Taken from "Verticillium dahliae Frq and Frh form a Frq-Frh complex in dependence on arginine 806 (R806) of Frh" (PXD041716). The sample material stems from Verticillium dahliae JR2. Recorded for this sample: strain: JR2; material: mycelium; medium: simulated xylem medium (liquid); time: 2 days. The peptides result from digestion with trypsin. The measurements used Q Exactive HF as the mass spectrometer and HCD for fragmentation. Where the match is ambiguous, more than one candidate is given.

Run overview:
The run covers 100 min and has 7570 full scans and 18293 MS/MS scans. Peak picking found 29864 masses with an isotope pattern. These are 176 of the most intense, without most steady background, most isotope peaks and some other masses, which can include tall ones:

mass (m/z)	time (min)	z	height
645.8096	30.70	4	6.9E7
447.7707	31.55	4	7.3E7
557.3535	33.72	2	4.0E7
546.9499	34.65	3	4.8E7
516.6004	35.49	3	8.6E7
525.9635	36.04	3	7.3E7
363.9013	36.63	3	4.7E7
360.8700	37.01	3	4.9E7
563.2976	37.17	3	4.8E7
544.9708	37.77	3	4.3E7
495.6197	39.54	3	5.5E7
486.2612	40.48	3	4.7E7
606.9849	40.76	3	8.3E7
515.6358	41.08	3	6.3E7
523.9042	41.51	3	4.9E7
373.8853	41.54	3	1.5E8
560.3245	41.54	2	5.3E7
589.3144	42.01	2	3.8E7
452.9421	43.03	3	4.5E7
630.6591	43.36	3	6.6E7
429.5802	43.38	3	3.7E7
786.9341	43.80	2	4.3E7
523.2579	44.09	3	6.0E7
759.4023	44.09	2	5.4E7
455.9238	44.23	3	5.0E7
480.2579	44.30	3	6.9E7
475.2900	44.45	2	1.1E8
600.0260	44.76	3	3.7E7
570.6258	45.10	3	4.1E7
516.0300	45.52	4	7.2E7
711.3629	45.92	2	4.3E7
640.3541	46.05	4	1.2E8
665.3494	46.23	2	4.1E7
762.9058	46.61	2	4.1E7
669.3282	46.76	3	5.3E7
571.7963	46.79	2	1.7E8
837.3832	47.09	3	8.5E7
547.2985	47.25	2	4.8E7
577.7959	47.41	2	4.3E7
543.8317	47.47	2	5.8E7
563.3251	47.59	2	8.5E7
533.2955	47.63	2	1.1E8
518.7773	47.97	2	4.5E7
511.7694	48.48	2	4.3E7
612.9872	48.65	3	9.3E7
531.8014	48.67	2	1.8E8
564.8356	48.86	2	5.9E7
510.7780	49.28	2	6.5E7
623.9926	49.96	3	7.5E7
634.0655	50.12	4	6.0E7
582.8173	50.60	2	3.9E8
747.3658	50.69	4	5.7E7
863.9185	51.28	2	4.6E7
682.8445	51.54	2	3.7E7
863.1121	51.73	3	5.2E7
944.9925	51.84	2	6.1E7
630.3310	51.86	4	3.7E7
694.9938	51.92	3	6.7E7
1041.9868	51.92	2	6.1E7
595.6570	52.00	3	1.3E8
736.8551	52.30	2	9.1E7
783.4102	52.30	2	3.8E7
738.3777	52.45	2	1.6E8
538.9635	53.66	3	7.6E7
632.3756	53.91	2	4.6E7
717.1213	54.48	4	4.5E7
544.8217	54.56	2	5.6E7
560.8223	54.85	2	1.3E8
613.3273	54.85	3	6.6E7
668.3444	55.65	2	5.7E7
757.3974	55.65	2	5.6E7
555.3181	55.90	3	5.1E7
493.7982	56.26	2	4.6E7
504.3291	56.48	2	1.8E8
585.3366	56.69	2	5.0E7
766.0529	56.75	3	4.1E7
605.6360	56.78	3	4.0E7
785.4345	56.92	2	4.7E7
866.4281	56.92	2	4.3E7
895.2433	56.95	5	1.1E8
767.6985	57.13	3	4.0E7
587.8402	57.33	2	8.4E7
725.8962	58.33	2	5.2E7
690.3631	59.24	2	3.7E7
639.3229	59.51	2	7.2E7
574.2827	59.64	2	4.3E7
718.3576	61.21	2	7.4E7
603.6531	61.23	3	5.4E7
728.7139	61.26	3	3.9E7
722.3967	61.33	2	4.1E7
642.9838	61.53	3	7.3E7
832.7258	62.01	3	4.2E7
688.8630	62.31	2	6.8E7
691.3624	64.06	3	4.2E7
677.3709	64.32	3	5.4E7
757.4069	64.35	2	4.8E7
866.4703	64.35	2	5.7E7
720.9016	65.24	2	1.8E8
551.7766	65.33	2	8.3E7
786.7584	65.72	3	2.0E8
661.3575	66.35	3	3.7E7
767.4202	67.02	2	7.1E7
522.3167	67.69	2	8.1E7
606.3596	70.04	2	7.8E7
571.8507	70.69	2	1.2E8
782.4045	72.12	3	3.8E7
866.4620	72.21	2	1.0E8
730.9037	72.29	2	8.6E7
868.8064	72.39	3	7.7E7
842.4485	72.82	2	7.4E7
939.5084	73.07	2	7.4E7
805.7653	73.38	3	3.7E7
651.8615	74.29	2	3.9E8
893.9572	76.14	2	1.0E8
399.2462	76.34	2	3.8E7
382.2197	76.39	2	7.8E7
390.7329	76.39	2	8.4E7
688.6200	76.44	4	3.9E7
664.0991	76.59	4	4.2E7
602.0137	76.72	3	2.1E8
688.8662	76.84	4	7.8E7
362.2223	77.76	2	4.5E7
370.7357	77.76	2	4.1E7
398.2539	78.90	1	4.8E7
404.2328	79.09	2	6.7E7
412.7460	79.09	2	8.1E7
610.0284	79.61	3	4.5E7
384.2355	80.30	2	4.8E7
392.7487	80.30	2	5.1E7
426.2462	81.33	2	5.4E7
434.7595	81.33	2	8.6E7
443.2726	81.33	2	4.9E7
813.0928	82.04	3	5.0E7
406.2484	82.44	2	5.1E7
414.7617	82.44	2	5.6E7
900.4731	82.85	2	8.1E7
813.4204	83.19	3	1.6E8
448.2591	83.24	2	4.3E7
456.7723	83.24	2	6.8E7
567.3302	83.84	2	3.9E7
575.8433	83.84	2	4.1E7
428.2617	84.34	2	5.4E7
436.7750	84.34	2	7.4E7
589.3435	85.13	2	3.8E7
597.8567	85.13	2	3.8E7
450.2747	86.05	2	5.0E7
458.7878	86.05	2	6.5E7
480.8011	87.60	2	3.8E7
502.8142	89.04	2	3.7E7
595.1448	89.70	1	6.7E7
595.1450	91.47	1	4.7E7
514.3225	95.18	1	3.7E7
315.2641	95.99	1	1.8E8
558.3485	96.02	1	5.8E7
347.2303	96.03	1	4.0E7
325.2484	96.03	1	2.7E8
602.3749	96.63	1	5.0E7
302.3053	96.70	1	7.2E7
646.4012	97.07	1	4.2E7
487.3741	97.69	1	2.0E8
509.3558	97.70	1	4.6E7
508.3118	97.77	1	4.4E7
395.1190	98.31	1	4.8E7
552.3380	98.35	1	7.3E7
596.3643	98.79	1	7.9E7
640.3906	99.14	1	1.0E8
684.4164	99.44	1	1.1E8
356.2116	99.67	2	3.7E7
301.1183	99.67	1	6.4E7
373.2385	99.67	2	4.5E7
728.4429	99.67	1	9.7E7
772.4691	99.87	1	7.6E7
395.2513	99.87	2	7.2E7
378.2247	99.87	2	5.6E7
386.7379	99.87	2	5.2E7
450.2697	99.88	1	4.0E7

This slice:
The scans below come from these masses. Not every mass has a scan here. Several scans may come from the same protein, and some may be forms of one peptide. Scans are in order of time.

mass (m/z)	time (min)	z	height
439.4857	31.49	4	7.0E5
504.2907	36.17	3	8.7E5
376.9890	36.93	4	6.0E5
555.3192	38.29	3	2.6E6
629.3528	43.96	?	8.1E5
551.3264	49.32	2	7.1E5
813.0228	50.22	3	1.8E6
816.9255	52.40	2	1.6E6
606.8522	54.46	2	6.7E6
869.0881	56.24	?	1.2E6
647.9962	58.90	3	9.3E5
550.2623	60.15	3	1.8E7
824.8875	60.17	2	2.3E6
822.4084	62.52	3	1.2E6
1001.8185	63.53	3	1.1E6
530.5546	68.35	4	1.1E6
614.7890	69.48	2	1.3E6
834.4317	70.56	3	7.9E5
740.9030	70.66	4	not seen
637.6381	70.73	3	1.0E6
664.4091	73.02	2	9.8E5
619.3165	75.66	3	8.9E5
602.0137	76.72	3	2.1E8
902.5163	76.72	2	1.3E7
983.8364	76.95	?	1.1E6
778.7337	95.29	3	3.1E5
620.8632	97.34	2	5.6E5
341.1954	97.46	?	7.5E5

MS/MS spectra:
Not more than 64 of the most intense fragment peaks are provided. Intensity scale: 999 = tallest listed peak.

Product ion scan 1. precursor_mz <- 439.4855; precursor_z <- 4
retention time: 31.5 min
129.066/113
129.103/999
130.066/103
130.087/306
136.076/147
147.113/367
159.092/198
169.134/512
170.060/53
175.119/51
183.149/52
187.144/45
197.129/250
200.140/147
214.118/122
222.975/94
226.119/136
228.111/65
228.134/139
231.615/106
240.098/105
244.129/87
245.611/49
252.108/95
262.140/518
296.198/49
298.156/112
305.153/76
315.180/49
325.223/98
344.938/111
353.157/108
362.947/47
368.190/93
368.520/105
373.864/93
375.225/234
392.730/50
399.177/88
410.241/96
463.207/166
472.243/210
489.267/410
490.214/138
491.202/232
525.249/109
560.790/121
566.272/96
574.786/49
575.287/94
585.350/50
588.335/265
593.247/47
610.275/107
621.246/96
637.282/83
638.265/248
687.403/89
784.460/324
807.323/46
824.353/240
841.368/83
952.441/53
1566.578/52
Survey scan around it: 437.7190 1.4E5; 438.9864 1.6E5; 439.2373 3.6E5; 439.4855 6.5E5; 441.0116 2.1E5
Possible sequences:
  QQNHFWKPVVNLDK with an M+2 precursor: high, 99%
Labelled peaks:
ion	m/z
y1	147.113
y2	262.140
y3	375.225
y4	489.267
y5	588.335
y6	687.403
y7	784.460
y7^2	392.730
b6	841.368
y1-H2O	129.103
y1-NH3	130.087
y2-H2O	244.129
y4-NH3	472.243
b2-NH3	240.098
b3-H2O	353.157
b4-H2O	490.214
b4-NH3	491.202
b4-H2O^2	245.611
b5-H2O	637.282
b5-NH3	638.265
b6-NH3	824.353
b7-NH3	952.441
b8-NH3^2	525.249
b9-NH3^2	574.786
PV-CO internal	169.134
PV internal	197.129
NL-CO internal	200.140
VN internal	214.118
NL internal	228.134
NH internal	252.108
PVV internal	296.198
WK internal	315.180
KPV internal	325.223
NHF internal	399.177
PVVN internal	410.241
imm(W)	159.092
b9-NH3^2 iso1	575.287

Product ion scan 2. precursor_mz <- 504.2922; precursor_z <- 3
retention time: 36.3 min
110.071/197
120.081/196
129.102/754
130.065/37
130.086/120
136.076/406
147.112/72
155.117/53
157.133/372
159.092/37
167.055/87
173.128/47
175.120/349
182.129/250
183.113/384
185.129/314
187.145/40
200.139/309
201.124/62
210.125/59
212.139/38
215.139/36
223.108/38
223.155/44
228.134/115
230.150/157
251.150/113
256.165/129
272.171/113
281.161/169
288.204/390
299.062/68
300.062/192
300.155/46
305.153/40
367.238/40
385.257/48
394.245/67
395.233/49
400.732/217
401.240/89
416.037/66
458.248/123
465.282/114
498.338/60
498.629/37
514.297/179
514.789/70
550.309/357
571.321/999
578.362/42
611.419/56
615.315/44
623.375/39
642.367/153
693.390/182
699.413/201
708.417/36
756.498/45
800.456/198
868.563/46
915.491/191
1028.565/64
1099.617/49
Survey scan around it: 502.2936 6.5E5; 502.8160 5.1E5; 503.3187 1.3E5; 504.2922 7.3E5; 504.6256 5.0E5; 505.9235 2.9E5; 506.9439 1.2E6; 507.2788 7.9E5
Possible sequences:
  QVAIALDTKGPEIR: high, 99%
Labelled peaks:
ion	m/z
y1	175.120
y2	288.204
y4	514.297
y5	571.321
y6	699.413
y7	800.456
y7^2	400.732
y8	915.491
y8^2	458.248
y9	1028.565
y9^2	514.789
y10	1099.617
y10^2	550.309
y12^2	642.367
b2	228.134
b2-H2O	210.125
b3-H2O	281.161
b4-H2O	394.245
b4-NH3	395.233
b5-H2O	465.282
b6-H2O	578.362
b7-H2O	693.390
a2	200.139
AI-CO internal	157.133
AI internal	185.129
TK-H2O internal	212.139
TK internal	230.150
AIA internal	256.165
ALD internal	300.155

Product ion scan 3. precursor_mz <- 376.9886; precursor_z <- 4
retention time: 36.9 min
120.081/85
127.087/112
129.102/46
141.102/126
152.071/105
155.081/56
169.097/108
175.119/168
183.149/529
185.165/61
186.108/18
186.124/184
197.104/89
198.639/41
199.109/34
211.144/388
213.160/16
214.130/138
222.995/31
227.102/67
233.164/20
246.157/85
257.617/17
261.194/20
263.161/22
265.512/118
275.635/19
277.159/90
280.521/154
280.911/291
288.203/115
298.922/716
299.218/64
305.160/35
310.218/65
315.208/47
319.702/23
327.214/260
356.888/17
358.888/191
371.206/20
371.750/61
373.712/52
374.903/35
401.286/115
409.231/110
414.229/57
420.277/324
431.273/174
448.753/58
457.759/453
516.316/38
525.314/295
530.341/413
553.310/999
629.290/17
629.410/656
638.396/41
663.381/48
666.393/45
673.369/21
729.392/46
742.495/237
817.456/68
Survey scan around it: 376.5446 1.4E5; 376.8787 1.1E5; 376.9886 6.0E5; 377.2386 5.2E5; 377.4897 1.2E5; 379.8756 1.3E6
Possible sequences:
  GRIPEIPLVVK(cam)AR: medium, 75%
  another sequence or form: very low, 25%
Labelled peaks:
ion	m/z
y1	175.119
y2	246.157
y3	431.273
y4	530.341
y5	629.410
y5^2	315.208
y6	742.495
y6^2	371.750
y7^2	420.277
y7^3	280.521
b2	214.130
b3	327.214
b5	553.310
b5^2	277.159
b6	666.393
b2-NH3	197.104
b7-NH3^2	373.712
a3	299.218
a5	525.314
a6	638.396
IP-CO internal	183.149
LV-CO internal	185.165
PE-CO internal	199.109
IP internal	211.144
LV internal	213.160
PE internal	227.102

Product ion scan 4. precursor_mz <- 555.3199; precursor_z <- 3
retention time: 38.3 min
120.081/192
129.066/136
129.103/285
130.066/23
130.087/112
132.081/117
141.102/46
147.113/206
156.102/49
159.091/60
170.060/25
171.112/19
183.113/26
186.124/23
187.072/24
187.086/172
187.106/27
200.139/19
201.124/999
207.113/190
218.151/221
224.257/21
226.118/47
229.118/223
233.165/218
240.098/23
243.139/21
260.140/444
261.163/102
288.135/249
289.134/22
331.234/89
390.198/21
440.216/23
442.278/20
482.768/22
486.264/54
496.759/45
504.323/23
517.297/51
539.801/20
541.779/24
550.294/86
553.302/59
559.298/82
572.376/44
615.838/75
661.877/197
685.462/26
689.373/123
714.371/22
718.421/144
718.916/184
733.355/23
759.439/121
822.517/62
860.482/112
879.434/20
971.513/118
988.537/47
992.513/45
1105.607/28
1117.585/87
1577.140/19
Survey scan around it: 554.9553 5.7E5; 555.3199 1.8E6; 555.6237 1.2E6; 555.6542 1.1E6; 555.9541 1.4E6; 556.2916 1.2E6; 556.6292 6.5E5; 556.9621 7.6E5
Possible sequences:
  DILGEEGKHIQIIAK: high, 99%
Labelled peaks:
ion	m/z
y1	147.113
y2	218.151
y3	331.234
y5	572.376
y6	685.462
y7	822.517
y9^2	504.323
y12^2	661.877
y13^2	718.421
b2	229.118
y1-H2O	129.103
y1-NH3	130.087
y2-H2O	200.139
a2	201.124
y13^2 iso1	718.916

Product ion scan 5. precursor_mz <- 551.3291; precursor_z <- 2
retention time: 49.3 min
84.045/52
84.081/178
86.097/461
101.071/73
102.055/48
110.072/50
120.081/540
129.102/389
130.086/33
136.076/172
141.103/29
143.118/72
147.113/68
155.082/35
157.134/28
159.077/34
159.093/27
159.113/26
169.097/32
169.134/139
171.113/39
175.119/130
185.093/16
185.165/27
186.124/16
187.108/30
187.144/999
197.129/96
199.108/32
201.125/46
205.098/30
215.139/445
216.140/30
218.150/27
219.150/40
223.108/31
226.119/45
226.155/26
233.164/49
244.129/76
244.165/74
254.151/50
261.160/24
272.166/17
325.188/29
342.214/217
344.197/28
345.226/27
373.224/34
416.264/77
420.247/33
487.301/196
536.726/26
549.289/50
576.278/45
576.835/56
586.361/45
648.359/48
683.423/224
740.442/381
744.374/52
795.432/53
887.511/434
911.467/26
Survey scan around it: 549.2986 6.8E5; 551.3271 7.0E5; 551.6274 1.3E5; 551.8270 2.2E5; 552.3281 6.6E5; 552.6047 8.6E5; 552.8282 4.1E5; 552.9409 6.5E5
Possible sequences:
  TLFGPVAAAVR: fairly high, 90%
Labelled peaks:
ion	m/z
y1	175.119
y3	345.226
y4	416.264
y5	487.301
y6	586.361
y7	683.423
y7^2	342.214
y8	740.442
y9	887.511
b2	215.139
b2-H2O	197.129
b3-H2O	344.197
a2	187.144
VA-CO internal	143.118
GP internal	155.082
VA internal	171.113
FG internal	205.098
LF-CO internal	233.164
GPV internal	254.151
LF internal	261.160
GPVA internal	325.188
imm(L/I)	86.097
imm(F)	120.081
b2 iso1	216.140

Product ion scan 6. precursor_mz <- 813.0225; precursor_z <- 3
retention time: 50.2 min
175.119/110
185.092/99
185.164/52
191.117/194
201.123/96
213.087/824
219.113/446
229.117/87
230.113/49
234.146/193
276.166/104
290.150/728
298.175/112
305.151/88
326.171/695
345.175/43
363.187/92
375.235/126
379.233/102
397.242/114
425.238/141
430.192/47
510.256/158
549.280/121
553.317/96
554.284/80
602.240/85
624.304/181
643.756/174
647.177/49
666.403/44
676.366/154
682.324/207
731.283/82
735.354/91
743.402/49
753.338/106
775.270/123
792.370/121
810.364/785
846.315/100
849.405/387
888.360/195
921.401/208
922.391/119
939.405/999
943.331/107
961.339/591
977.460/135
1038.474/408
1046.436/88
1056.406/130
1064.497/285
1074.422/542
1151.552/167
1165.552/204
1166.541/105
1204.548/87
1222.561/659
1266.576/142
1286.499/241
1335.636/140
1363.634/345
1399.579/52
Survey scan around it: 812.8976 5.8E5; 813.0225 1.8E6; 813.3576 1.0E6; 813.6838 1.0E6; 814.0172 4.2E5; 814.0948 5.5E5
Possible sequences:
  GEKDGDEDDIPDLVEGENFESK: high, 99%
Labelled peaks:
ion	m/z
y2	234.146
y3	363.187
y4	510.256
y5	624.304
y6	753.338
y7	810.364
y8	939.405
y9	1038.474
y10	1151.552
y11	1266.576
y12	1363.634
y12^2	682.324
b4	430.192
b6	602.240
b7	731.283
b8	846.315
b9	961.339
b10	1074.422
b12	1286.499
b12^2	643.756
b13	1399.579
y3-H2O	345.175
y8-H2O	921.401
y8-NH3	922.391
b9-H2O	943.331
b10-H2O	1056.406
PD-CO internal	185.092
DI-CO internal	201.123
PD internal	213.087
DI internal	229.117
DIP internal	326.171
PDLV internal	425.238
PDLVE internal	554.284

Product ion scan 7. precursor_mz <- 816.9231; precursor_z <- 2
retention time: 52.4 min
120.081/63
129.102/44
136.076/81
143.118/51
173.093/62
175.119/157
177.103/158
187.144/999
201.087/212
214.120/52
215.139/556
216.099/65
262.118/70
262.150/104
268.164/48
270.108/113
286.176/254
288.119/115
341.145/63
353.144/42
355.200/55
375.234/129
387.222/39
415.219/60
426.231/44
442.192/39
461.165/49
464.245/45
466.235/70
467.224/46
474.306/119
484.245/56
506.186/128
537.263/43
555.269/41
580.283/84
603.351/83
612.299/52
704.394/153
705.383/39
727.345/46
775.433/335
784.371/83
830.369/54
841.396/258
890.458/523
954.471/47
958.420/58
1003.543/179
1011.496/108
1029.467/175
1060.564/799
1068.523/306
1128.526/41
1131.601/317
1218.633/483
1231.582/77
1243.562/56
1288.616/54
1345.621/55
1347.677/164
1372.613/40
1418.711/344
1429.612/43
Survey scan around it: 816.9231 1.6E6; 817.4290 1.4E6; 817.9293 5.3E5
Possible sequences:
  TIAESAGLDATEVLSR: high, 99%
Labelled peaks:
ion	m/z
y1	175.119
y2	262.150
y3	375.234
y4	474.306
y5	603.351
y6	704.394
y7	775.433
y8	890.458
y9	1003.543
y10	1060.564
y11	1131.601
y12	1218.633
y13	1347.677
y14	1418.711
b2	215.139
b3	286.176
b4	415.219
b3-H2O	268.164
b5-H2O	484.245
b7-H2O	612.299
a2	187.144
a4	387.222
AT internal	173.093
AE internal	201.087
SAG internal	216.099
AES-H2O internal	270.108
AES internal	288.119

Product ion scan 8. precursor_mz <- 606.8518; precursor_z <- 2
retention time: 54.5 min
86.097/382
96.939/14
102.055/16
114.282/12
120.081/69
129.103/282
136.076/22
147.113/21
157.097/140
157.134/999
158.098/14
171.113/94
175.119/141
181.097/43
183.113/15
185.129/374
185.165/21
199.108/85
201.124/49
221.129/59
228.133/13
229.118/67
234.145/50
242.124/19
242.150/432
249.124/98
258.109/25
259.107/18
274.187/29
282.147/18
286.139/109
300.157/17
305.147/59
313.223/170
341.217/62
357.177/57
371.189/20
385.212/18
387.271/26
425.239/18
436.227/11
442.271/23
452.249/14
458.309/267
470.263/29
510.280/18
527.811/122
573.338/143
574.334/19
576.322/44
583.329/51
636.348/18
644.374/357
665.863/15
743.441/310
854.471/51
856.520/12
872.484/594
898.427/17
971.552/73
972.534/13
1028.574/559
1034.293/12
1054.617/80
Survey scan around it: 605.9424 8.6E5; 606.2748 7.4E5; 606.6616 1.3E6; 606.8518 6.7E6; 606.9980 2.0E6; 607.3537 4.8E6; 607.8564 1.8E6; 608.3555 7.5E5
Possible sequences:
  AIGVEVADALVR: high, 99%
Labelled peaks:
ion	m/z
y1	175.119
y2	274.187
y3	387.271
y4	458.309
y5	573.338
y6	644.374
y7	743.441
y8	872.484
y9	971.552
y10	1028.574
b2	185.129
b3	242.150
b4	341.217
b5	470.263
y8-H2O	854.471
b5-H2O	452.249
a2	157.134
a4	313.223
GV-CO internal	129.103
GV internal	157.097
IG internal	171.113
VE-CO internal	201.124
VE internal	229.118
ADA internal	258.109
EVA-H2O internal	282.147
GVE internal	286.139
EVA internal	300.157
VADA internal	357.177
imm(L/I)	86.097
imm(E)	102.055

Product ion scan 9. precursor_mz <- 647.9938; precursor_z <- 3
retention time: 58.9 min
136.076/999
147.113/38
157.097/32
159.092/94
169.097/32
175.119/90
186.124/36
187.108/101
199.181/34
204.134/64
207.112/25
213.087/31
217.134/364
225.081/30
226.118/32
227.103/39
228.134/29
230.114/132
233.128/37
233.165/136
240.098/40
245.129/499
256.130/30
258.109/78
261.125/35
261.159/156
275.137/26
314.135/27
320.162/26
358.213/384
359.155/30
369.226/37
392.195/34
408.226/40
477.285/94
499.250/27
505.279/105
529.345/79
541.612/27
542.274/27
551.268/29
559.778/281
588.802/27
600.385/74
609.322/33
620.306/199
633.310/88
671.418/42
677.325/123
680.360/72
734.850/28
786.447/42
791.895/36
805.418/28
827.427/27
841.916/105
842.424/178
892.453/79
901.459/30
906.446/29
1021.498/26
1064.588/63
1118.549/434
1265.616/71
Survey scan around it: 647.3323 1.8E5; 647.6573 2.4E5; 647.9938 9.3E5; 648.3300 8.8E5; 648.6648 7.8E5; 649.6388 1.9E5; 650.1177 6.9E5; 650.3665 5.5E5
Possible sequences:
  GVYPFLFPESK(cam)PDFNK: low, 50%
  GVYPFLFPESKPD(cam)FNK: very low, 15%
  GVYPFLFPESKPDFNK(cam): very low, 5%
  another sequence or form: very low, 30%
The site of the modification is ambiguous.
Labelled peaks (top candidate):
ion	m/z
y1	147.113
y2	261.159
y3	408.226
y5	620.306
y6	805.418
y7	892.453
y8	1021.498
y9	1118.549
y9^2	559.778
y10	1265.616
y10^2	633.310
y13^3	541.612
b2	157.097
b3	320.162
y9-NH3^2	551.268
PES internal	314.135
PFL internal	358.213
PESK(cam) internal	499.250
PFLF internal	505.279
imm(Y)	136.076

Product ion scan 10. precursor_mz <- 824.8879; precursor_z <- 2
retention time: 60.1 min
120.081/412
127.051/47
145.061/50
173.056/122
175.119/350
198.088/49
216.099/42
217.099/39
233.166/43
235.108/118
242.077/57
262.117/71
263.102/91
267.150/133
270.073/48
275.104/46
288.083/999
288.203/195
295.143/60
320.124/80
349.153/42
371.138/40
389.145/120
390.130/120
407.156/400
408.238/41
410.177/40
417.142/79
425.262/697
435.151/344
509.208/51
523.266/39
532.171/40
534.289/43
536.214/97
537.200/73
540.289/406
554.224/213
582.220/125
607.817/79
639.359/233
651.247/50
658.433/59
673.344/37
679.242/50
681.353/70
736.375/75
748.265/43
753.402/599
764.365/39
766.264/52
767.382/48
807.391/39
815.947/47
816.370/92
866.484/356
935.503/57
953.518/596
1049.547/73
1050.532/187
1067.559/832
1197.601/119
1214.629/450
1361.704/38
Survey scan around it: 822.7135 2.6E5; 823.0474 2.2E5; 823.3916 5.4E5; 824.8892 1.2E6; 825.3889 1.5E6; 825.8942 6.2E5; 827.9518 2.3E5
Possible sequences:
  N(deam)GDFFNSLNVDHIR: high, 99%
Labelled peaks:
ion	m/z
y1	175.119
y2	288.203
y3	425.262
y4	540.289
y5	639.359
y6	753.402
y7	866.484
y8	953.518
y9	1067.559
y9^2	534.289
y10	1214.629
y10^2	607.817
y11	1361.704
y11^2	681.353
y13^2	767.382
b2	173.056
b3	288.083
b4	435.151
b5	582.220
y3-NH3	408.238
y4-NH3	523.266
y6-NH3	736.375
y8-H2O	935.503
y9-H2O	1049.547
y9-NH3	1050.532
y10-NH3	1197.601
b3-H2O	270.073
b4-H2O	417.142
b6-NH3	679.242
b7-NH3	766.264
a2	145.061
a4	407.156
a5	554.224
p-NH3^2	816.370
DF-CO internal	235.108
FN internal	262.117
DF internal	263.102
FF-CO internal	267.150
FF internal	295.143
GDF internal	320.124
FNS internal	349.153
imm(F)	120.081

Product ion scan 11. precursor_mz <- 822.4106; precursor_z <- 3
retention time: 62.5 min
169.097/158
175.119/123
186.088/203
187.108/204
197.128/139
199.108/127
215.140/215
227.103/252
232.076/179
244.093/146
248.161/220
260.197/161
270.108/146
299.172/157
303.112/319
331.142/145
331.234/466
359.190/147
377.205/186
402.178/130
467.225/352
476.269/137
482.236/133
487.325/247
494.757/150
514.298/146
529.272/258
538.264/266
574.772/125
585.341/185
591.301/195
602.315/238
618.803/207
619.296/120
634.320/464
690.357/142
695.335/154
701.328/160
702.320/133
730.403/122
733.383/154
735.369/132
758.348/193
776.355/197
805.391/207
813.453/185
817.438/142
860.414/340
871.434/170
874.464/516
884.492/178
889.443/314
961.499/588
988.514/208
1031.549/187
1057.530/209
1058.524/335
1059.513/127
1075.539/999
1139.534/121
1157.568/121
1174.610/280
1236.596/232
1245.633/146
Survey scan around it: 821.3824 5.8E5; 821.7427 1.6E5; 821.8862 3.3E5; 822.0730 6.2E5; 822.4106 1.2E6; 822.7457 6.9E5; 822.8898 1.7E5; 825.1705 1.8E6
Possible sequences:
  ELGQGAYGIVC(cam)AAVNSGSNEGVAIK with an M+1 precursor: high, 99%
Labelled peaks:
ion	m/z
y2	260.197
y3	331.234
y5	487.325
y7	730.403
y8	817.438
y9	874.464
y10	961.499
y11	1075.539
y11^2	538.264
y12	1174.610
y13	1245.633
b8	776.355
b9	889.443
b10	988.514
y11-H2O	1057.530
y11-NH3	1058.524
y11-H2O^2	529.272
y12-NH3	1157.568
b5-H2O	467.225
b7-H2O	701.328
b7-NH3	702.320
b8-H2O	758.348
b9-H2O	871.434
a2	215.140
GQ internal	186.088
C(cam)A internal	232.076
NE internal	244.093
LGQ internal	299.172
C(cam)AA internal	303.112
VC(cam)A internal	331.142
VC(cam)AA internal	402.178

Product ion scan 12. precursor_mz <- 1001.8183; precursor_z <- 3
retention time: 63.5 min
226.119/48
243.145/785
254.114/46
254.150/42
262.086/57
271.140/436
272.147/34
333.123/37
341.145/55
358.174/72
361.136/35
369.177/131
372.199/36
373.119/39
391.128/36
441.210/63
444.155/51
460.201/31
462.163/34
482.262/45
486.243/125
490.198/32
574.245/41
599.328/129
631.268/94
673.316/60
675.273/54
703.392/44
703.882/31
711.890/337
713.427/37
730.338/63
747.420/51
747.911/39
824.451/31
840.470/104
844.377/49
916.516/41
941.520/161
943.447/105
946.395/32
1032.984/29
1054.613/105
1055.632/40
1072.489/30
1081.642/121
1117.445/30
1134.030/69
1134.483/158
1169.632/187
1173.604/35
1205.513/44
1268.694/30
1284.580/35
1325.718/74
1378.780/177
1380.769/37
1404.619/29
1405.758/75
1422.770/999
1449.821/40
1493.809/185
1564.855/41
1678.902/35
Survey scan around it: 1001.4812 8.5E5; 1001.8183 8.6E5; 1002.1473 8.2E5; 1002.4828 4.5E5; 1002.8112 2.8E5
Possible sequences: no confident match

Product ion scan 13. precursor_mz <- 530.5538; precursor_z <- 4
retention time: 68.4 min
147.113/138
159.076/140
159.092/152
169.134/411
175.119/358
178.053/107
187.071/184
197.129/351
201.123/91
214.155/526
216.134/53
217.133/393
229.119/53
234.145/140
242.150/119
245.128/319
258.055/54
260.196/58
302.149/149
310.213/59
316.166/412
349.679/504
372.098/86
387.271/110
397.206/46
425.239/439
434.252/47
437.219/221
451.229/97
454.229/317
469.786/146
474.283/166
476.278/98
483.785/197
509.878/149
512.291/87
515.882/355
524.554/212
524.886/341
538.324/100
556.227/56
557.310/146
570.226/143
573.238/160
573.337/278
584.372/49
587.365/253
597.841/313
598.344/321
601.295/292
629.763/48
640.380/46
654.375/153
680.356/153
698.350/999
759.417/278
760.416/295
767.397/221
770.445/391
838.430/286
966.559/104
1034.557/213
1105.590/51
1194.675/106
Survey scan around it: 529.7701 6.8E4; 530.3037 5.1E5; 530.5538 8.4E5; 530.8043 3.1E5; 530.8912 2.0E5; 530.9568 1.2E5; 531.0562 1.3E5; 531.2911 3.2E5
Possible sequences:
  GEKKDVIPVIDLLPFGYSK with an M+1 precursor: high, 99%
Labelled peaks:
ion	m/z
y1	147.113
y2	234.145
y3	397.206
y4	454.229
y5	601.295
y6	698.350
y6^2	349.679
b2	187.071
b7	770.445
b8^2	434.252
b9	966.559
b9^2	483.785
b11	1194.675
b11^2	597.841
b12^2	654.375
b13^3	474.283
y2-H2O	216.134
b8-H2O^2	425.239
a2	159.076
PFG internal	302.149
VIP internal	310.213
PVIDL internal	538.324
b11^2 iso1	598.344

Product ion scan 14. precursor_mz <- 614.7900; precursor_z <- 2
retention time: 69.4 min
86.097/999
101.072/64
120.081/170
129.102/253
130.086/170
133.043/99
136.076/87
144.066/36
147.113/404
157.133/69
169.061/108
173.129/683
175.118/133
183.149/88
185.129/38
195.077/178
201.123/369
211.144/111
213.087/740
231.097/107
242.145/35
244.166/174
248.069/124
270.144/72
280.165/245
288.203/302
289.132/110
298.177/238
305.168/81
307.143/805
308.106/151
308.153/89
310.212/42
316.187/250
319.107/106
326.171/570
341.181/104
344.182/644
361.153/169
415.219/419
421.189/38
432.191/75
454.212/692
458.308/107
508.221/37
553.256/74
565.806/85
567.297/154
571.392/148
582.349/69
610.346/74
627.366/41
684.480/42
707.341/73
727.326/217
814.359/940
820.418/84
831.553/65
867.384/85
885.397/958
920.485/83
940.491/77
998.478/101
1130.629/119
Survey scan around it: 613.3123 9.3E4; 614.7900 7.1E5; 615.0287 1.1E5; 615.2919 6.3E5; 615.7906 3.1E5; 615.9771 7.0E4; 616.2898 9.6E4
Possible sequences:
  (ac)-TSLASC(cam)IFC(cam)K: high, 99%
Labelled peaks:
ion	m/z
y1	147.113
y2	307.143
y3	454.212
y4	567.297
y5	727.326
y6	814.359
y7	885.397
y8	998.478
b1	144.066
b2	231.097
b3	344.182
b4	415.219
y1-H2O	129.102
y1-NH3	130.086
y2-H2O	289.132
y7-H2O	867.384
b2-H2O	213.087
b3-H2O	326.171
a3	316.187
LA-CO internal	157.133
SL-CO internal	173.129
LA internal	185.129
SL internal	201.123
SC(cam) internal	248.069
FC(cam) internal	308.106
ASC(cam) internal	319.107
SC(cam)I internal	361.153
C(cam)IF internal	421.189
LASC(cam) internal	432.191
SC(cam)IF internal	508.221
imm(L/I)	86.097
imm(F)	120.081
imm(C(cam))	133.043
Likely interfering peptide: ARWPVKSADFLLGLLR (3+, m/z 614.70): y1 175.118, y2 288.203, y4 458.308, y5 571.392, b5 610.346, y6 684.480

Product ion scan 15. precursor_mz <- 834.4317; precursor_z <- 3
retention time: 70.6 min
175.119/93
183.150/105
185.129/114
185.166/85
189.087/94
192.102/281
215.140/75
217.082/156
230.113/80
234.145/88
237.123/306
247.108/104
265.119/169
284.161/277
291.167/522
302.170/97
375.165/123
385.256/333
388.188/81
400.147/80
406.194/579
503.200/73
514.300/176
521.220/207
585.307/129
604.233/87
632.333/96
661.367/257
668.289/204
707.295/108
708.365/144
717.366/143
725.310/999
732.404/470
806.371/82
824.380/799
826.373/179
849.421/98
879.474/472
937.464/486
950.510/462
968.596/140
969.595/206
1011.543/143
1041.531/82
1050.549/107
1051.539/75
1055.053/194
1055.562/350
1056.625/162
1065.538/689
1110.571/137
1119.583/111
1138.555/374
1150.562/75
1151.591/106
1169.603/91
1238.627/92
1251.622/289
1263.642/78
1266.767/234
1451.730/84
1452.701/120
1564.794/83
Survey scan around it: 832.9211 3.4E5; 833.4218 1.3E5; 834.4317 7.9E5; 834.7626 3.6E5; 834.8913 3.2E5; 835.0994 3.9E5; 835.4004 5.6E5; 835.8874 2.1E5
Possible sequences:
  YTQSGGVRPFGISTLIVGFDN(deam)GSK: high, 99%
Labelled peaks:
ion	m/z
y2	234.145
y3	291.167
y4	406.194
y5	521.220
y6	668.289
y7	725.310
y8	824.380
y9	937.464
y10	1050.549
y11	1151.591
y12	1238.627
y20^2	1011.543
y21^2	1055.053
y23^2	1169.603
b2	265.119
b8	849.421
b11	1150.562
b12	1263.642
b12^2	632.333
b14	1451.730
y4-H2O	388.188
y7-H2O	707.295
y8-H2O	806.371
y22-NH3^2	1110.571
b2-H2O	247.108
b3-H2O	375.165
b14-H2O^2	717.366
a2	237.123
ST internal	189.087
TL internal	215.140
TQ internal	230.113
IST-H2O internal	284.161
IST internal	302.170
y21^2 iso1	1055.562

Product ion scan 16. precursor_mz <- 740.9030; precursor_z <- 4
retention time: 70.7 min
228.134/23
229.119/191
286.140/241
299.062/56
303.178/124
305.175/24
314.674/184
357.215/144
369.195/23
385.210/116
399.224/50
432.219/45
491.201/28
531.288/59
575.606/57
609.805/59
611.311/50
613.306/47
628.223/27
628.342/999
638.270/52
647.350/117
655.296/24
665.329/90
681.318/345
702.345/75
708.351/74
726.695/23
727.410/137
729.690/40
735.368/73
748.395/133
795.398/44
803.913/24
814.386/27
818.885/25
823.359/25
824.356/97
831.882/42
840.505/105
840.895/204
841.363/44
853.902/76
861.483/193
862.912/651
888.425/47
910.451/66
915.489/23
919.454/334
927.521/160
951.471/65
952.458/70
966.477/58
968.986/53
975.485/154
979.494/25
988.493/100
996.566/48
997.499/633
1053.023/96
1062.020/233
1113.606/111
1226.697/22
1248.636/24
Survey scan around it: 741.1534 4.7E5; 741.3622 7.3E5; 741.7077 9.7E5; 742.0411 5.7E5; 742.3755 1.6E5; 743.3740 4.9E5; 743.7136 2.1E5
Possible sequences:
  QQNHFWKPVVNLDKLWSLVPVEQR: high, 99%
Labelled peaks:
ion	m/z
y2	303.178
y3	432.219
y4	531.288
y5	628.342
y5^2	314.674
y6	727.410
y8	927.521
y9	1113.606
y10	1226.697
y17^2	996.566
b5	655.296
b13^2	803.913
y5-NH3	611.311
b4-NH3	491.201
b5-NH3	638.270
b6-H2O	823.359
b6-NH3	824.356
b13-NH3^2	795.398
b15-H2O^2	915.489
LDK internal	357.215

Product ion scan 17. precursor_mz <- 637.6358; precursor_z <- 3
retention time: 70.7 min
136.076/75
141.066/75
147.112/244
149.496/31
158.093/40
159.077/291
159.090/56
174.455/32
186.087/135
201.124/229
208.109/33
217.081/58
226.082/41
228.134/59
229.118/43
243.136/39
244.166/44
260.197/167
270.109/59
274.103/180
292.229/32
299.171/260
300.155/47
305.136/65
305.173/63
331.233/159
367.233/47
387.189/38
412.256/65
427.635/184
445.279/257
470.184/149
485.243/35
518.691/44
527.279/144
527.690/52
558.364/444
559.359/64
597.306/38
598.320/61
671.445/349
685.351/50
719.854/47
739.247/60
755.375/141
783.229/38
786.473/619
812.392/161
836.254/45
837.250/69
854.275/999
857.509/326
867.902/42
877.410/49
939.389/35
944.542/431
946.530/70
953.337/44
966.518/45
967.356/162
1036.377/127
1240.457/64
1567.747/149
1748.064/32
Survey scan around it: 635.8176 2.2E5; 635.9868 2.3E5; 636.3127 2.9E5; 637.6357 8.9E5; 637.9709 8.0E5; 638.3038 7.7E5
Possible sequences:
  ASENAEDDISADLLNAIK plus a sodium ion in place of a proton (+21.982 Da), site not determined: fairly high, 90%
Labelled peaks:
ion	m/z
y1	147.112
y2	260.197
y3	331.233
y4	445.279
y5	558.364
y6	671.445
y7	786.473
y8	857.509
y9	944.542
y13^2	719.854
y14^2	755.375
y15^2	812.392
b2	159.077
b7	739.247
b8	854.275
b9	967.356
b12	1240.457
y16-H2O^2	867.902
b2-H2O	141.066
b3-H2O	270.109
b8-NH3	837.250
b10-H2O	1036.377
NA-CO internal	158.093
NA internal	186.087
IS internal	201.124
SE internal	217.081
LN internal	228.134
DI internal	229.118
SAD internal	274.103
LNA internal	299.171
ADL internal	300.155
DISA internal	387.189
LLNA internal	412.256

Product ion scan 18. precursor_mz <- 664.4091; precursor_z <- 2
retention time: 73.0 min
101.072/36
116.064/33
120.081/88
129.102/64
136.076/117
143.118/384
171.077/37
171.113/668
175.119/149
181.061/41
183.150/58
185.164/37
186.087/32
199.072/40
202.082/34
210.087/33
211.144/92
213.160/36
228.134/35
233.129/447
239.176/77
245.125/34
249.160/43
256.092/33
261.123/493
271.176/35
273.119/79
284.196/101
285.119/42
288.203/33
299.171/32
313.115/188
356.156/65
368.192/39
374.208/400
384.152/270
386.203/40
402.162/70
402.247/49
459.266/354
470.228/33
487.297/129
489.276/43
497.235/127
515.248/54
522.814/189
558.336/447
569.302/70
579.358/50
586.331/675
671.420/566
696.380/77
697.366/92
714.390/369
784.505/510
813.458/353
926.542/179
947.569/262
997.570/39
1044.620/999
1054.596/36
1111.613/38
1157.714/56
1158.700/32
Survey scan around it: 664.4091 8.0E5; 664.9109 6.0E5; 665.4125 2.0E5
Possible sequences:
  AVLPYLLVGNLR: high, 99%
Labelled peaks:
ion	m/z
y1	175.119
y2	288.203
y3	402.247
y4	459.266
y5	558.336
y6	671.420
y7	784.505
y8	947.569
y9	1044.620
y9^2	522.814
y10	1157.714
y10^2	579.358
b2	171.113
b3	284.196
y2-NH3	271.176
a2	143.118
LP-CO internal	183.150
VL-CO internal	185.164
LP internal	211.144
VL internal	213.160
NL internal	228.134
PY-CO internal	233.129
PY internal	261.123
LPY internal	374.208
imm(Y)	136.076

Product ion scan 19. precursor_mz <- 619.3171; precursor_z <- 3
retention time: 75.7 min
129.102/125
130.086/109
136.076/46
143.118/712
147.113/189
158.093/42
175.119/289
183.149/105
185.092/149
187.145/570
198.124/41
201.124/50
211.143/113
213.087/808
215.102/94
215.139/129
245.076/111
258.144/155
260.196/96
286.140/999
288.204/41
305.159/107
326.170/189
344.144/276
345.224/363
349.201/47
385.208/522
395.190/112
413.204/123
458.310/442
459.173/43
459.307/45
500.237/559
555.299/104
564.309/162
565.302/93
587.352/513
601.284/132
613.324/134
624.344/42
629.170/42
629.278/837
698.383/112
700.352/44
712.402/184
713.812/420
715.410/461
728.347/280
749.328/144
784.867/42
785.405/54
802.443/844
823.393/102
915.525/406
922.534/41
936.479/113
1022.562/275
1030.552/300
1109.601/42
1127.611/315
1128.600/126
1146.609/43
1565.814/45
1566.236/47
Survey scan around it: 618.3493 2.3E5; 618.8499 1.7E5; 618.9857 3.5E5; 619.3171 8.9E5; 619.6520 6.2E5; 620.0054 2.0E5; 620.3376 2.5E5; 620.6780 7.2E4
Possible sequences:
  TVPSAAIMFGMYEGILR: medium, 70%
  another sequence or form: very low, 30%
Labelled peaks:
ion	m/z
y1	175.119
y2	288.204
y4	458.310
y5	587.352
b2	201.124
b4	385.208
y1-NH3	158.093
p-H2O^3	613.324
imm(Y)	136.076

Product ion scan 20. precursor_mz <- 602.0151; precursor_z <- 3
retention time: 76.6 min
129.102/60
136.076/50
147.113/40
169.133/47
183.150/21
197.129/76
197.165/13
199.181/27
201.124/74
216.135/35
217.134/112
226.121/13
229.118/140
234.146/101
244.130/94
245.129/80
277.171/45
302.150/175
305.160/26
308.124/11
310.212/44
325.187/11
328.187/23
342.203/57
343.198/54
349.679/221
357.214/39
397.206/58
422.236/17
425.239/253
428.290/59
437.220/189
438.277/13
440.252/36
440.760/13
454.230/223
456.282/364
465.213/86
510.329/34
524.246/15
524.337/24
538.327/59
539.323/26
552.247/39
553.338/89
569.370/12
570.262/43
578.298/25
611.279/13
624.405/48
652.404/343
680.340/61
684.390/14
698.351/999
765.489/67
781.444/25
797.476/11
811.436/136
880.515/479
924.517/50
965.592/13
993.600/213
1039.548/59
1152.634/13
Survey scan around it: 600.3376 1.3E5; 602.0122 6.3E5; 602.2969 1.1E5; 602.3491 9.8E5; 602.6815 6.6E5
Possible sequences:
  KDVIPVIDLLPFGYSK: high, 99%
Labelled peaks:
ion	m/z
y1	147.113
y2	234.146
y3	397.206
y4	454.230
y6	698.351
y6^2	349.679
y7	811.436
y8	924.517
y9	1039.548
y10	1152.634
b2	244.130
b3	343.198
b4	456.282
b5	553.338
b5^2	277.171
b6	652.404
b7	765.489
b8	880.515
b8^2	440.760
b9	993.600
y1-H2O	129.102
y6-H2O	680.340
b2-H2O	226.121
b3-H2O	325.187
b4-H2O	438.277
a2	216.135
a4	428.290
a6	624.405
PV-CO internal	169.133
PV internal	197.129
ID-CO internal	201.124
PF-CO internal	217.134
ID internal	229.118
PF internal	245.129
PFG internal	302.150
GYS internal	308.124
VIP internal	310.212
DVI internal	328.187
IDL internal	342.203
DVIP internal	425.239
PFGY internal	465.213
PVIDL internal	538.327
PFGYS internal	552.247
imm(Y)	136.076

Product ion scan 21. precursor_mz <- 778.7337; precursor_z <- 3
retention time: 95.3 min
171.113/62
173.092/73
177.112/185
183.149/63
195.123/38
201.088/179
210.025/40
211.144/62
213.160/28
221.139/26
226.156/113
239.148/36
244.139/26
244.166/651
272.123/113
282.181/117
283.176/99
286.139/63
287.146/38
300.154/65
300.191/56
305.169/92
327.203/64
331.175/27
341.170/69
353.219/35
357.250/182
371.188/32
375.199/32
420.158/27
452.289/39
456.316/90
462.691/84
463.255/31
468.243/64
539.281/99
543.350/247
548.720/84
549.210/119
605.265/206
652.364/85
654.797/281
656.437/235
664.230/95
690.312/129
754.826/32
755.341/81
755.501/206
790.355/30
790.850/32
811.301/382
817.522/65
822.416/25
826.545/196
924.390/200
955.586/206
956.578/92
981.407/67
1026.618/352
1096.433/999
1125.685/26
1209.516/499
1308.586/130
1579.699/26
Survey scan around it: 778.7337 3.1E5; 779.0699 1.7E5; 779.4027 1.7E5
Possible sequences:
  (pyro)-QNGHEDFLGDLVAEAVLSVLPK: high, 99%
Labelled peaks:
ion	m/z
y2	244.166
y3	357.250
y4	456.316
y5	543.350
y6	656.437
y7	755.501
y8	826.545
y9	955.586
y10	1026.618
y11	1125.685
b4	420.158
b5	549.210
b6	664.230
b7	811.301
b8	924.390
b8^2	462.691
b9	981.407
b10	1096.433
b10^2	548.720
b11	1209.516
b11^2	605.265
b12	1308.586
b12^2	654.797
b13^2	690.312
b14^2	754.826
b15	1579.699
b15^2	790.355
y2-H2O	226.156
LG internal	171.113
AE-CO internal	173.092
LP-CO internal	183.149
AE internal	201.088
LP internal	211.144
LV internal	213.160
AEA internal	272.123
VLS-H2O internal	282.181
LGD internal	286.139
VAE internal	300.154
VLS internal	300.191
b15^2 iso1	790.850

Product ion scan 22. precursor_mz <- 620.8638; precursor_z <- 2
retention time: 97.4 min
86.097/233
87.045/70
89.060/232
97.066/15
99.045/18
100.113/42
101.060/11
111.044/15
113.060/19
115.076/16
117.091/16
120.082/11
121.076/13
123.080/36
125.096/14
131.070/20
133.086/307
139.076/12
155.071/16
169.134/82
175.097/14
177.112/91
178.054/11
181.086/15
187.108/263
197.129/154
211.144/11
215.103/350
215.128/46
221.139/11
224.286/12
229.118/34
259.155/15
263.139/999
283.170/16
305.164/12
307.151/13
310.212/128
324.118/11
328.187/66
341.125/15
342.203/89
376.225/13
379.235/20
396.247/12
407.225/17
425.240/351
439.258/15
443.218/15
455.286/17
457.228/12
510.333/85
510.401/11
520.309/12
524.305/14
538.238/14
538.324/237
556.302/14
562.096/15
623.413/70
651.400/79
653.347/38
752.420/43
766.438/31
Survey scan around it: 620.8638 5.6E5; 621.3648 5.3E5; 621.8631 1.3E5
Possible sequences:
  DVIPVIDLLPF: high, 99%
Labelled peaks:
ion	m/z
y2	263.139
y3	376.225
b2	215.103
b3	328.187
b4	425.240
b5	524.305
b7	752.420
b4-H2O	407.225
a2	187.108
PV-CO internal	169.134
PV internal	197.129
IP internal	211.144
ID internal	229.118
VIP internal	310.212
IDL internal	342.203
DLLP internal	439.258
IDLL internal	455.286
PVIDL internal	538.324
imm(L/I)	86.097
imm(F)	120.082

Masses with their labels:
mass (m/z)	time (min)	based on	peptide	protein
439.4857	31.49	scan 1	QQNHFWKPVVNLDK with an M+2 precursor	Large ribosomal subunit protein uL15 (A0A2J8FAG5)
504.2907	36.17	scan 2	QVAIALDTKGPEIR	Pyruvate kinase (A0A2J8CF38)
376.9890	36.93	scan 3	GRIPEIPLVVK(cam)AR (uncertain)	Large ribosomal subunit protein uL15 (A0A2J8FAG5), if the peptide is right
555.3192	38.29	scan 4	DILGEEGKHIQIIAK	Pyruvate kinase (A0A2J8CF38)
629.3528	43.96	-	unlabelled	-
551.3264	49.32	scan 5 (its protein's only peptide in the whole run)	TLFGPVAAAVR	Uncharacterized protein (A0A2J8DH94) (rests on one peptide)
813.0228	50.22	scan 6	GEKDGDEDDIPDLVEGENFESK	Nascent polypeptide-associated complex subunit beta (A0A444RUC2)
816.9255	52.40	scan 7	TIAESAGLDATEVLSR	T-complex protein 1 subunit theta (A0AA44W8B7)
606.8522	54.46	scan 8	AIGVEVADALVR	2-oxoglutarate reductase (A0A2J8F126)
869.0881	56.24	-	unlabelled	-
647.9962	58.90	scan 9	GVYPFLFPESK(cam)PDFNK (uncertain)	Pyruvate kinase (A0A2J8CF38), if the peptide is right
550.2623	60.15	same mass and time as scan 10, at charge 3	N(deam)GDFFNSLNVDHIR	galacturonan 1,4-alpha-galacturonidase (A0AA44WL13)
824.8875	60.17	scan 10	N(deam)GDFFNSLNVDHIR	galacturonan 1,4-alpha-galacturonidase (A0AA44WL13)
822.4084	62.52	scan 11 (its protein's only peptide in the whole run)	ELGQGAYGIVC(cam)AAVNSGSNEGVAIK with an M+1 precursor	Mitogen-activated protein kinase (A0A2J8C395) (rests on one peptide)
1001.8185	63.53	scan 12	unlabelled	-
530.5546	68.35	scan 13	GEKKDVIPVIDLLPFGYSK with an M+1 precursor	Large ribosomal subunit protein uL15 (A0A2J8FAG5)
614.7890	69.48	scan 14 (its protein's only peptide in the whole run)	(ac)-TSLASC(cam)IFC(cam)K	Adenosine 5'-monophosphoramidase HNT1 (A0A2J8F976) (rests on one peptide)
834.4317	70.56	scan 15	YTQSGGVRPFGISTLIVGFDN(deam)GSK	Proteasome subunit alpha type (A0A2J8D421)
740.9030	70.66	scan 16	QQNHFWKPVVNLDKLWSLVPVEQR	Large ribosomal subunit protein uL15 (A0A2J8FAG5)
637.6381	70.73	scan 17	ASENAEDDISADLLNAIK with a sodium ion in place of a proton (+21.982 Da) (unlocalised)	galacturonan 1,4-alpha-galacturonidase (A0AA44WL13)
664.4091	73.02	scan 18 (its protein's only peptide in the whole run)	AVLPYLLVGNLR	DUF410 domain-containing protein (A0A444S6Y6) (rests on one peptide)
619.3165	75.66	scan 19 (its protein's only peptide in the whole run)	TVPSAAIMFGMYEGILR (uncertain)	Mitochondrial carrier protein RIM2 (A0A444RJJ1), if the peptide is right (rests on one peptide)
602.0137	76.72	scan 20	KDVIPVIDLLPFGYSK	Large ribosomal subunit protein uL15 (A0A2J8FAG5)
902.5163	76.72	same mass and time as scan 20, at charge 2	KDVIPVIDLLPFGYSK	Large ribosomal subunit protein uL15 (A0A2J8FAG5)
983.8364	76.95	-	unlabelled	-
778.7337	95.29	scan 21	(pyro)-QNGHEDFLGDLVAEAVLSVLPK	T-complex protein 1 subunit theta (A0AA44W8B7)
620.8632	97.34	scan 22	DVIPVIDLLPF	Large ribosomal subunit protein uL15 (A0A2J8FAG5)
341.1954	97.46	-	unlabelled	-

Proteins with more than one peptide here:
- Scans 1, 13, 16, 20 and 22: 5 peptides of Large ribosomal subunit protein uL15 (BJF96_g8253, A0A2J8FAG5). These scans cover residues 64-87 and 93-111 of its 149 residues. Scan 3 may belong here too.
- Scans 2 and 4: 2 peptides of Pyruvate kinase (BJF96_g1219, A0A2J8CF38). These scans cover residues 91-104 and 239-253 of its 527 residues. Scan 9 may belong here too.
- Scans 7 and 21: 2 peptides of T-complex protein 1 subunit theta (BJF96_g9963, A0AA44W8B7). These scans cover residues 171-192 and 451-466 of its 547 residues.
- Scans 10 and 17: 2 peptides of galacturonan 1,4-alpha-galacturonidase (BJF96_g3585, A0AA44WL13). These scans cover residues 55-72 and 230-243 of its 464 residues.